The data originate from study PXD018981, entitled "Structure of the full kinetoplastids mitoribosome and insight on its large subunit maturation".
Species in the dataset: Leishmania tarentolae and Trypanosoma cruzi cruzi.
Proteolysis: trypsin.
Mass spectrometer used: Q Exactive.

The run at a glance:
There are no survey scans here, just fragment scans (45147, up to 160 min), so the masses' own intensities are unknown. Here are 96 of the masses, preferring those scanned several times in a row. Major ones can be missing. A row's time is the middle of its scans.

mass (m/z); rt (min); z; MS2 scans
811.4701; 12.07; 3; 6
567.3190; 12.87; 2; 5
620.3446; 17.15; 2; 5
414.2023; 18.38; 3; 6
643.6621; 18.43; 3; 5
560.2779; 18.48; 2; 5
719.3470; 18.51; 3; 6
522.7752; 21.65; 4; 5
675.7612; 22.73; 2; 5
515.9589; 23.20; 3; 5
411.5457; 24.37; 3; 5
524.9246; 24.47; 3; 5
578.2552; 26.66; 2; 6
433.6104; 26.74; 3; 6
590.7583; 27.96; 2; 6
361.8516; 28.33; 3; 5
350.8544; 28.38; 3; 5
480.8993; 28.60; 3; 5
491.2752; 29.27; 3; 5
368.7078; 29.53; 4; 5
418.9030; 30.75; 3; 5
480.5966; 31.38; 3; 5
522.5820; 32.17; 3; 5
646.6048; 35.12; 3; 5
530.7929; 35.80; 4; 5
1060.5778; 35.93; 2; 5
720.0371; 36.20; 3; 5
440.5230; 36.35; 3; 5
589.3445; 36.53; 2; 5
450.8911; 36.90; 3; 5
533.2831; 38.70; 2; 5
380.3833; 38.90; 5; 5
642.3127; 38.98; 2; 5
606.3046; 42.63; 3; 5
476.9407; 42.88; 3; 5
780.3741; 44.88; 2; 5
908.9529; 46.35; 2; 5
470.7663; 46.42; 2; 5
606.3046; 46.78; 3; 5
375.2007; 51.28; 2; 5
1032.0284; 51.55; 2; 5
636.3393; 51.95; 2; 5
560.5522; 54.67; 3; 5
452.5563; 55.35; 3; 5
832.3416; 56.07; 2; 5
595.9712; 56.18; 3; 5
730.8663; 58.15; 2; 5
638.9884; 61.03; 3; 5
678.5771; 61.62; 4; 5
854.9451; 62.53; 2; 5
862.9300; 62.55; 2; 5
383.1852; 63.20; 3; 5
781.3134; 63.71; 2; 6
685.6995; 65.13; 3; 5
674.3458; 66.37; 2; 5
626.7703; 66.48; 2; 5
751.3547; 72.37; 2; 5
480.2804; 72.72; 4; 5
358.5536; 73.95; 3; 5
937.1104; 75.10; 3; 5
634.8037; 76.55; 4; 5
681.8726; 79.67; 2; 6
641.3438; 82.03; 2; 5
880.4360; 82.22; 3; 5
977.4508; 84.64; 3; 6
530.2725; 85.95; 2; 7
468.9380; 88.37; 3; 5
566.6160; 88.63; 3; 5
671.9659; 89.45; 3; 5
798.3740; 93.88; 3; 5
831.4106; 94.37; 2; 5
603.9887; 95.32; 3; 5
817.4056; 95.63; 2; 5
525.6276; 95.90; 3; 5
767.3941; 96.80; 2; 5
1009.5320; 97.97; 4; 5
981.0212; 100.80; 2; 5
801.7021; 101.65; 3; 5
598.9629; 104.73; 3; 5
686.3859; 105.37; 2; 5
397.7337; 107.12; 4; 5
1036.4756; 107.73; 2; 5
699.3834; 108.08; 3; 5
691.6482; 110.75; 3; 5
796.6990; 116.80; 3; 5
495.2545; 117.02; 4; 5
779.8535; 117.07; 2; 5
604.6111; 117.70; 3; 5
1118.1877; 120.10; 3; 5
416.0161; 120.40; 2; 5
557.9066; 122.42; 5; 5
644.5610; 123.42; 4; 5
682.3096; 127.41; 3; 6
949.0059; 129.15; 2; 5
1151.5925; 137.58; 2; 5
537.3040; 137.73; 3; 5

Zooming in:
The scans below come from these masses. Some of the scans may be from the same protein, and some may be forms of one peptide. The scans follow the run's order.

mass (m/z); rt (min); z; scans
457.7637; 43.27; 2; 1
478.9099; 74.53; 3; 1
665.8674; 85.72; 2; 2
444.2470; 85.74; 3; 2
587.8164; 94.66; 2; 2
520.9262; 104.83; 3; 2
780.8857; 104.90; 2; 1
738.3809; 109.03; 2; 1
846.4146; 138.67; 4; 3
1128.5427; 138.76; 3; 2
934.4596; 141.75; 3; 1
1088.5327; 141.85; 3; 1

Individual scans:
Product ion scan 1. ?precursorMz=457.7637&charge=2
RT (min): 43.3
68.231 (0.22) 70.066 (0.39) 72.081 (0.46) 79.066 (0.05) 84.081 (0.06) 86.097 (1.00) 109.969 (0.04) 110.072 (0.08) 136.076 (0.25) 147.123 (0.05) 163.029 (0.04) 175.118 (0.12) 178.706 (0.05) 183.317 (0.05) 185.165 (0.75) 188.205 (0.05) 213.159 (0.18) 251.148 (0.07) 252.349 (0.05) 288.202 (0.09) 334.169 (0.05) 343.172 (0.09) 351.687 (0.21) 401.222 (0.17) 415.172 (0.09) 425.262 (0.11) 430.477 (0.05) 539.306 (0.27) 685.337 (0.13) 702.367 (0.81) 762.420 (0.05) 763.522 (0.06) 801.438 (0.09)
Putative peptide: LVYNHLR
Chance of being right: 0.99
From: Uncharacterized protein (C3747_264g21, A0A2V2VJD3, Trypanosoma cruzi)
Interpreted peaks: immonium V 72.081, immonium L/I 86.097, immonium H 110.072, immonium Y 136.076, y(1) 175.118, a(2) 185.165, b(2) 213.159, int HL 251.148, y(2) 288.202, y(5)-17^2 343.172, y(5)^2 351.687, y(6)^2 401.222, int YNH 415.172, y(3) 425.262, y(4) 539.306, y(5)-17 685.337, y(5) 702.367, y(6) 801.438

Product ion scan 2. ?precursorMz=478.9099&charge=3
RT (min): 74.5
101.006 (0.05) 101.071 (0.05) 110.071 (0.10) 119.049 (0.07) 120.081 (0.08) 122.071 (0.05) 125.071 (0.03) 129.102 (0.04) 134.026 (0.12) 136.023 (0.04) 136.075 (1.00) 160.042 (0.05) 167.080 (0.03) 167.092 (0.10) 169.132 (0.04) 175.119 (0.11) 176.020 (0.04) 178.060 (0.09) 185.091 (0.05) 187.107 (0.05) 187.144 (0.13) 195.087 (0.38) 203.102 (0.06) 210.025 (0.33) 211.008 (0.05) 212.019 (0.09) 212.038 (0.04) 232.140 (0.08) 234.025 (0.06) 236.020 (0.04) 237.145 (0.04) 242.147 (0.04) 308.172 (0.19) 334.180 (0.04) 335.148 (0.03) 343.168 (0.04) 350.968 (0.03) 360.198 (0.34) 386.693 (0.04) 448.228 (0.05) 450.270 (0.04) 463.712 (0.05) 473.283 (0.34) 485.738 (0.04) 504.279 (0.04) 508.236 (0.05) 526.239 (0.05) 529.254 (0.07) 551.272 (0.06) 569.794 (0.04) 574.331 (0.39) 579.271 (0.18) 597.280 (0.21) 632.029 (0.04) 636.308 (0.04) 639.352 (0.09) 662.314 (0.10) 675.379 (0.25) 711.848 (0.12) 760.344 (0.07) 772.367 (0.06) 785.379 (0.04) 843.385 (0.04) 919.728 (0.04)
Putative peptide: GHIMSAYTTLQGR
Chance of being right: 0.99
From: Uncharacterized protein (C3747_264g21, A0A2V2VJD3, Trypanosoma cruzi)
Interpreted peaks: immonium Q 101.071, immonium H 110.071, immonium Y 136.075, a(2) 167.092, y(1) 175.119, int TT-18 185.091, b(2) 195.087, int TT 203.102, y(2) 232.140, y(4)^2 237.145, b(3) 308.172, y(3)-17 343.168, y(3) 360.198, y(4) 473.283, b(5)-18 508.236, b(5) 526.239, y(5) 574.331, b(6)-18 579.271, b(6) 597.280, y(6) 675.379, b(7) 760.344, b(8)-18 843.385

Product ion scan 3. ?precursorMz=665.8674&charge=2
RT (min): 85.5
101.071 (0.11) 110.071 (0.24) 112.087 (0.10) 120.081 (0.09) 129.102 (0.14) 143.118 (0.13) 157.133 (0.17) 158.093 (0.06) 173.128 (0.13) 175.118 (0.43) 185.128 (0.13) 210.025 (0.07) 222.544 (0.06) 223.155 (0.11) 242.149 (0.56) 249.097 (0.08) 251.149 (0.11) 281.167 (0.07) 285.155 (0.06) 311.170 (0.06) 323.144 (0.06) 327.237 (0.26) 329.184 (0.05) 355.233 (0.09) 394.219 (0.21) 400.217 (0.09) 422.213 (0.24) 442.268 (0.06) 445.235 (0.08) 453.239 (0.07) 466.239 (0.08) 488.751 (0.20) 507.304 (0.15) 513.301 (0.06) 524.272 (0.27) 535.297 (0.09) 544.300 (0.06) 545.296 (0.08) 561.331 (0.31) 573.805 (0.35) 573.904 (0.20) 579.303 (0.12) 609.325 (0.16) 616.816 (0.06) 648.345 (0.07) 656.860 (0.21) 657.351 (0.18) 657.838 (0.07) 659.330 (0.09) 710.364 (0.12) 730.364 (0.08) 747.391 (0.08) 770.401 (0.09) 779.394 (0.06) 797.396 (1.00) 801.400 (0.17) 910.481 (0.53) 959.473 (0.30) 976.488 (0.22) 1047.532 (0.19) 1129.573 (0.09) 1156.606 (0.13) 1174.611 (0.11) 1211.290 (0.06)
Putative peptide: LAGISAAADVMRR
Chance of being right: 0.99
From: Uncharacterized protein (C3747_264g21, A0A2V2VJD3, Trypanosoma cruzi)
Interpreted peaks: immonium R-17 112.087, a(2) 157.133, y(1)-17 158.093, y(1) 175.118, b(2) 185.128, b(3) 242.149, a(4) 327.237, b(4) 355.233, b(5) 442.268, y(8)^2 445.235, y(9)^2 488.751, b(6) 513.301, y(4)-17 544.300, y(10)^2 545.296, y(4) 561.331, y(11)^2 573.805, y(12)^2 609.325, p-18^2 656.860, p-17^2 657.351, y(5)-17 659.330, y(6)-17 730.364, y(6) 747.391, b(9) 770.401, y(7)-17 801.400, y(9)-17 959.473, y(9) 976.488, y(11)-17 1129.573, b(12) 1156.606
Likely interfering peptide: VGQHISMIGFSR, charge 2, m/z 666.35; its peaks: b(3) 285.155, b(4) 422.213, y(4) 466.239, b(5) 535.297, y(6) 710.364, y(7) 797.396, y(8) 910.481, y(9) 1047.532

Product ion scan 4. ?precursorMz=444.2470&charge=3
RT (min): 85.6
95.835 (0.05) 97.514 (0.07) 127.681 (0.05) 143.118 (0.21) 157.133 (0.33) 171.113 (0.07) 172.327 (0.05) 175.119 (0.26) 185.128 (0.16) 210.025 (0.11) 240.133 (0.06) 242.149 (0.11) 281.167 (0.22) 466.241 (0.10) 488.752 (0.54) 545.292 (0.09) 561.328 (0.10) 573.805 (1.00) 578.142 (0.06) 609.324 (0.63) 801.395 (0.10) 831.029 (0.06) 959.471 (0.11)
Same neutral mass as scan 3, at another charge and at about the same time. Recurring here: that scan's b(2), b(3), y(1), y(4), y(9)^2, y(10)^2, y(11)^2 and y(12)^2.
Putative peptide: LAGISAAADVMRR
Chance of being right: 0.99
From: Uncharacterized protein (C3747_264g21, A0A2V2VJD3, Trypanosoma cruzi)
Interpreted peaks: int GI-28 143.118, a(2) 157.133, int GI 171.113, y(1) 175.119, b(2) 185.128, b(3) 242.149, y(4)^2 281.167, y(9)^2 488.752, y(10)^2 545.292, y(4) 561.328, y(11)^2 573.805, y(12)^2 609.324, y(7)-17 801.395, y(9)-17 959.471

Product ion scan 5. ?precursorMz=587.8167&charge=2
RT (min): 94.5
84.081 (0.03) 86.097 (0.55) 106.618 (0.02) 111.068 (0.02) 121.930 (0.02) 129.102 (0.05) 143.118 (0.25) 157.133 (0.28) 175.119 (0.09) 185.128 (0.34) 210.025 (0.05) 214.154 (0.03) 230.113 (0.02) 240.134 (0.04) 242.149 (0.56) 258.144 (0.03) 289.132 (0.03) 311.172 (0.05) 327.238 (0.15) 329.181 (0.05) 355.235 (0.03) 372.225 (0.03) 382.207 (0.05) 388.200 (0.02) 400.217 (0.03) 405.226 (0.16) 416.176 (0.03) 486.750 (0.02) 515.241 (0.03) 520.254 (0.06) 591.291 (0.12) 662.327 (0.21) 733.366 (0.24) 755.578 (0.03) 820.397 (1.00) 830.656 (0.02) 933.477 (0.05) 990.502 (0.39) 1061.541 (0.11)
Relative to scan 4, the neutral mass is about 156.10 Da lighter. Shared peaks include that scan's b(2), b(3) and y(1). Moved by the same mass: that scan's y(4) to 405.226 (y(3) here).
Putative peptide: LAGISAAADVMR
Chance of being right: 0.99
From: Uncharacterized protein (C3747_264g21, A0A2V2VJD3, Trypanosoma cruzi)
Interpreted peaks: immonium L/I 86.097, a(2) 157.133, y(1) 175.119, b(2) 185.128, a(3) 214.154, int SAA 230.113, int GIS-18 240.134, b(3) 242.149, int GIS 258.144, y(2)-17 289.132, a(4) 327.238, int AGIS 329.181, b(4) 355.235, y(3)-17 388.200, y(3) 405.226, y(10)-18^2 486.750, y(4) 520.254, y(5) 591.291, y(6) 662.327, y(7) 733.366, y(8) 820.397, y(9) 933.477, y(10) 990.502, y(11) 1061.541

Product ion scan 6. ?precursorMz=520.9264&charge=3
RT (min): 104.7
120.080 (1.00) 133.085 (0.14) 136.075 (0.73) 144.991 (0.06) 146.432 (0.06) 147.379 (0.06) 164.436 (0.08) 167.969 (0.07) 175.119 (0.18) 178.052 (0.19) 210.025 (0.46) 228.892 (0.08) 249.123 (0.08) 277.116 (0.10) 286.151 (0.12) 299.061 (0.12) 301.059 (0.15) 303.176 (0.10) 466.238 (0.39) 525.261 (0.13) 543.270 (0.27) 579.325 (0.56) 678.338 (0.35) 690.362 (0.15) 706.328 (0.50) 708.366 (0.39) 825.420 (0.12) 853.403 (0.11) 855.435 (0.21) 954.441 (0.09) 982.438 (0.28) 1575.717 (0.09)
Putative peptide: RPMASYFELYQR
Chance of being right: 0.99
From: Uncharacterized protein (C3747_264g21, A0A2V2VJD3, Trypanosoma cruzi)
Interpreted peaks: immonium F 120.080, immonium Y 136.075, y(1) 175.119, int FE-28 249.123, int FE 277.116, y(2)-17 286.151, y(2) 303.176, y(3) 466.238, b(5)-18 525.261, b(5) 543.270, y(4) 579.325, a(6) 678.338, y(5)-18 690.362, b(6) 706.328, y(5) 708.366, b(7) 853.403, y(6) 855.435, b(8) 982.438

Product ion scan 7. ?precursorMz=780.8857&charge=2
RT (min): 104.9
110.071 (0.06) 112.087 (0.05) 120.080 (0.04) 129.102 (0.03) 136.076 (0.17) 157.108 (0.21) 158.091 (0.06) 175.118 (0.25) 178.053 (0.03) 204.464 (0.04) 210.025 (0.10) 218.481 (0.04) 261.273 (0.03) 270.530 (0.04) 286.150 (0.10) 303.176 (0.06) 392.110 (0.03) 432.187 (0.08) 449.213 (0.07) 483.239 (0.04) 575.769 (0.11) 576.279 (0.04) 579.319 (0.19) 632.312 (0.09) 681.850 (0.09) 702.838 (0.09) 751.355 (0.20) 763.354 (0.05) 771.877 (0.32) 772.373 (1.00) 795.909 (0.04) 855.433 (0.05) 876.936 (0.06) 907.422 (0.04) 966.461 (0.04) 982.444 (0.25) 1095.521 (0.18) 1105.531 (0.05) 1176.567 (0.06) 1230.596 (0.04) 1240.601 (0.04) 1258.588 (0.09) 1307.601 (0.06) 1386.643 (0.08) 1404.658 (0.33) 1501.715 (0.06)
The same neutral mass as scan 6, at another charge and at about the same time. Recurring here: that scan's b(8), y(1), y(2), y(4) and y(6).
Putative peptide: RPMASYFELYQR
Chance of being right: 0.99
From: Uncharacterized protein (C3747_264g21, A0A2V2VJD3, Trypanosoma cruzi)
Interpreted peaks: immonium R-17 112.087, immonium F 120.080, immonium Y 136.076, y(1)-18 157.108, y(1)-17 158.091, y(1) 175.118, y(2)-17 286.150, y(2) 303.176, y(3)-17 449.213, y(4) 579.319, y(11)^2 702.838, p-18^2 771.877, p-17^2 772.373, y(6) 855.433, b(8) 982.444, b(9) 1095.521, y(8) 1105.531, y(9) 1176.567, a(10) 1230.596, b(10) 1258.588, y(10) 1307.601, b(11) 1386.643, y(11) 1404.658

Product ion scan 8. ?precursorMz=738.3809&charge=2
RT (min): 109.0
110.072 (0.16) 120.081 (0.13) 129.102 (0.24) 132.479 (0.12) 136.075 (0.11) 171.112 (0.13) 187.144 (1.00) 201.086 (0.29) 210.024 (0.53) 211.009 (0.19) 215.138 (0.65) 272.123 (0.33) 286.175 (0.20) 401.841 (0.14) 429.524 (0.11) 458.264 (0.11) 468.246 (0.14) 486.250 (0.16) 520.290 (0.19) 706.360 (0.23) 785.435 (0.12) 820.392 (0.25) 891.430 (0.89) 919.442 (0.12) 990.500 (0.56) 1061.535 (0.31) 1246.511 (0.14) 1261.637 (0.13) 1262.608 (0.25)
Putative peptide: TLAEAVANGEMTLR
Chance of being right: 0.99
From: Uncharacterized protein (C3747_264g21, A0A2V2VJD3, Trypanosoma cruzi)
Interpreted peaks: int AV 171.112, a(2) 187.144, int AE 201.086, b(2) 215.138, int AEA 272.123, b(3) 286.175, b(5)-18 468.246, b(5) 486.250, y(4) 520.290, y(6) 706.360, y(7) 820.392, y(8) 891.430, y(9) 990.500, y(10) 1061.535

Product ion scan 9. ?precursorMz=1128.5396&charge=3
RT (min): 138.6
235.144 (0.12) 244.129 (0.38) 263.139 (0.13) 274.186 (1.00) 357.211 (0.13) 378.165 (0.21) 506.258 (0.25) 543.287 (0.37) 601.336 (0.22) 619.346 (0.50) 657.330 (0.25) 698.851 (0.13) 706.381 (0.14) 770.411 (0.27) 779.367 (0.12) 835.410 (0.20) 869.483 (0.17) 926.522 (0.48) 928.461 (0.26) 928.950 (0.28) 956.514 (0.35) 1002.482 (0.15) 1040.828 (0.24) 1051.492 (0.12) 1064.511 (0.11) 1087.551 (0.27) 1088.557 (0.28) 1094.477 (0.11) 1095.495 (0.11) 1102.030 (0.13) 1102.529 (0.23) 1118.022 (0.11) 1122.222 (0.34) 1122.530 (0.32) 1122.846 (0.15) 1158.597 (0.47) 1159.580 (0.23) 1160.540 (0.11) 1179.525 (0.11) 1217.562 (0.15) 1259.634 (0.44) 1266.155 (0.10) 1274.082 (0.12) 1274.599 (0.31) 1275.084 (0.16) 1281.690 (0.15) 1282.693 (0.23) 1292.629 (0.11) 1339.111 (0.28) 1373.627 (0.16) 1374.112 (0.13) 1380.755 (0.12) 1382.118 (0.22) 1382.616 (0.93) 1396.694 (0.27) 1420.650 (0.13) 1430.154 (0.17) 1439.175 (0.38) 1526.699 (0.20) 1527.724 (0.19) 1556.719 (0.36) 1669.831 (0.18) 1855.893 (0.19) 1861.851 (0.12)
Putative peptide: VYDKLSENDDTFVWLC(+57.02)HTAMSVLNPGDVR selected as M+2
Chance of being right: 0.99
From: Uncharacterized protein (C3747_264g21, A0A2V2VJD3, Trypanosoma cruzi)
Interpreted peaks: a(2) 235.144, int DK 244.129, b(2) 263.139, y(2) 274.186, int DKL 357.211, b(3) 378.165, b(4) 506.258, y(5) 543.287, b(5)-18 601.336, b(5) 619.346, y(6) 657.330, y(13)^2 698.851, b(6) 706.381, y(7) 770.411, b(7) 835.410, y(8) 869.483, y(16)^2 928.461, y(9) 956.514, y(10) 1087.551, y(10) M+1 1088.557, y(19)^2 1102.030, y(19)^2 M+1 1102.529, y(11) 1158.597, b(10) 1179.525, y(12) 1259.634, y(22)^2 1274.082, y(24)-17^2 1373.627, y(24)^2 1382.118, y(24)^2 M+1 1382.616, y(13) 1396.694, y(25)-17^2 1430.154, b(13) 1526.699, y(14) 1556.719, y(15) 1669.831, y(16) 1855.893

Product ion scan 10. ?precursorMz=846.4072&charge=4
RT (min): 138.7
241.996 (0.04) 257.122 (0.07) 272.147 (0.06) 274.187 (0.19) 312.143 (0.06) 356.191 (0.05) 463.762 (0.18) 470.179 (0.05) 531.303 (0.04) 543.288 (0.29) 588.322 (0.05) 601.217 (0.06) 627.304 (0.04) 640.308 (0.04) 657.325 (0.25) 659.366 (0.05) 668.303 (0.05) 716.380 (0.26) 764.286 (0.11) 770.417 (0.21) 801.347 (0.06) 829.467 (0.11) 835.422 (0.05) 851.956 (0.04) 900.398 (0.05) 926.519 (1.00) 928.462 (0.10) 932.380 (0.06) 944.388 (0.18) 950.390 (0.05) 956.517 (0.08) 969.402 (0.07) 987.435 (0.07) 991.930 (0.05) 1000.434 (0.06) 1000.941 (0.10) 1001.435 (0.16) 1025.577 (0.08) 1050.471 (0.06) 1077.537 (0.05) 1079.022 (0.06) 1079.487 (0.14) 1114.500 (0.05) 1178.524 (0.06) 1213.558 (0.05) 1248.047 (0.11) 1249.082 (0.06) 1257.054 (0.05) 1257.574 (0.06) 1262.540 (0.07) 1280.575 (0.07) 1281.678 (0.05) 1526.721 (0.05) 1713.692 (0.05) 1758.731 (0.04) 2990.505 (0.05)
Putative peptide: VYDKLSENDDTFVWLC(+57.02)HTAMSVLNPGDVR selected as M+1
Chance of being right: 0.90
From: Uncharacterized protein (C3747_264g21, A0A2V2VJD3, Trypanosoma cruzi)
Interpreted peaks: y(5)^2 272.147, y(2) 274.187, int C(+57.02)HTA 470.179, y(5) 543.288, y(6)-17 640.308, y(6) 657.325, y(7) 770.417, b(7) 835.422, y(16)^2 928.462, y(9) 956.517, b(20)^2 1213.558, b(21)-18^2 1248.047, b(21)^2 1257.054, b(11)-18 1262.540, b(11) 1280.575, b(13) 1526.721

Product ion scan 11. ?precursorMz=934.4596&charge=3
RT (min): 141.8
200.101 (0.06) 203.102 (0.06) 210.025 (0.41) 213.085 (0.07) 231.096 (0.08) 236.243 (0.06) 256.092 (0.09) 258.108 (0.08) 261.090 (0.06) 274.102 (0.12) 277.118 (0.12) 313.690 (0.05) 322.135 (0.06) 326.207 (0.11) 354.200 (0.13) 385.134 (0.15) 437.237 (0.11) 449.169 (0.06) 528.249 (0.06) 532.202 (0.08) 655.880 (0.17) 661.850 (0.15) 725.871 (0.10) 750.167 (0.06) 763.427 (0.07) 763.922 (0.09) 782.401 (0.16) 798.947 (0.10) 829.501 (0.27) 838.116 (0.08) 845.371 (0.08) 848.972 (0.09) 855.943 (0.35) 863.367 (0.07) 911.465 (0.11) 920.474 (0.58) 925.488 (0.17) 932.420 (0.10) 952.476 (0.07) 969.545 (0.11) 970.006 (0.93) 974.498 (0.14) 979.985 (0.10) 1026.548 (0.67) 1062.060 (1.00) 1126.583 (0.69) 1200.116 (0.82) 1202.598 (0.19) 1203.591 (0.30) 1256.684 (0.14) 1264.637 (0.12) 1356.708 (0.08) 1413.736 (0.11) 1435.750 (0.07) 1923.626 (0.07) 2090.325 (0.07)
Putative peptide: GDTEFEALVEFIQGASYDQLISGRR
Chance of being right: 0.99
From: Uncharacterized protein (C3747_264g21, A0A2V2VJD3, Trypanosoma cruzi)
Interpreted peaks: int TE-28 203.102, int TE-18 213.085, int TE 231.096, b(3)-18 256.092, b(3) 274.102, int EF 277.118, b(4)-18 385.134, b(5)-18 532.202, y(12)^2 661.850, y(13)^2 725.871, y(14)^2 782.401, y(7) 829.501, b(8)-18 845.371, y(15)^2 855.943, b(8) 863.367, y(16)-18^2 911.465, y(16)^2 920.474, y(17)^2 970.006, y(18)^2 1026.548, y(19)^2 1062.060, y(20)^2 1126.583, y(21)^2 1200.116, y(22)^2 1264.637

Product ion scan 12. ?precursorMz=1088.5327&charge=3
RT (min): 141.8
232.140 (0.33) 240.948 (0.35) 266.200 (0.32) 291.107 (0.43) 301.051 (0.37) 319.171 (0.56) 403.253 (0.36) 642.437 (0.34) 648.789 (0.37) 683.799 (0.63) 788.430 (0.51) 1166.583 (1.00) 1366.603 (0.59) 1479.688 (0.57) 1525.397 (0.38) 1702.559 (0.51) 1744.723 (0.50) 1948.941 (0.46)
Putative peptide: ELMSRGDTEFEALVEFIQGASYDQLISGR selected as M+2
Chance of being right: 0.45
Other possibilities: ELM(+15.99)ARGDTEFEALVEFIQGASYDQLISGR selected as M+2 (0.15)
From: Uncharacterized protein (C3747_264g21, A0A2V2VJD3, Trypanosoma cruzi), if the peptide is right
Interpreted peaks (best match): y(2) 232.140, y(3) 319.171, b(12)^2 683.799, y(7) 788.430, y(11) 1166.583, b(12) 1366.603, b(13) 1479.688

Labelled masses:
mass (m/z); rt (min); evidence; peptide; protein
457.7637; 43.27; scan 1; LVYNHLR; Uncharacterized protein (A0A2V2VJD3)
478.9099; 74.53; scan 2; GHIMSAYTTLQGR; Uncharacterized protein (A0A2V2VJD3)
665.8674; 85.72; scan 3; LAGISAAADVMRR; Uncharacterized protein (A0A2V2VJD3)
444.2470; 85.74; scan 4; LAGISAAADVMRR; Uncharacterized protein (A0A2V2VJD3)
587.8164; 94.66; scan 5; LAGISAAADVMR; Uncharacterized protein (A0A2V2VJD3)
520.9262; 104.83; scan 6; RPMASYFELYQR; Uncharacterized protein (A0A2V2VJD3)
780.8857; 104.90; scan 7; RPMASYFELYQR; Uncharacterized protein (A0A2V2VJD3)
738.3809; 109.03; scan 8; TLAEAVANGEMTLR; Uncharacterized protein (A0A2V2VJD3)
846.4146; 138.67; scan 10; VYDKLSENDDTFVWLC(+57.02)HTAMSVLNPGDVR selected as M+1; Uncharacterized protein (A0A2V2VJD3)
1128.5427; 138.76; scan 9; VYDKLSENDDTFVWLC(+57.02)HTAMSVLNPGDVR selected as M+2; Uncharacterized protein (A0A2V2VJD3)
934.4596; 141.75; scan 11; GDTEFEALVEFIQGASYDQLISGRR; Uncharacterized protein (A0A2V2VJD3)
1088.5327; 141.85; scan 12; ELMSRGDTEFEALVEFIQGASYDQLISGR selected as M+2 (only a guess); Uncharacterized protein (A0A2V2VJD3), if the peptide is right

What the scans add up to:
- Scans 1, 2, 3, 4, 5, 6, 7, 8, 9, 10 and 11: 8 peptides of Uncharacterized protein (C3747_264g21, A0A2V2VJD3, Trypanosoma cruzi). These scans cover residues 82-106, 110-138, 141-161, 192-204, 210-221 and 267-279 of its 308 residues. Scan 12 may belong here too.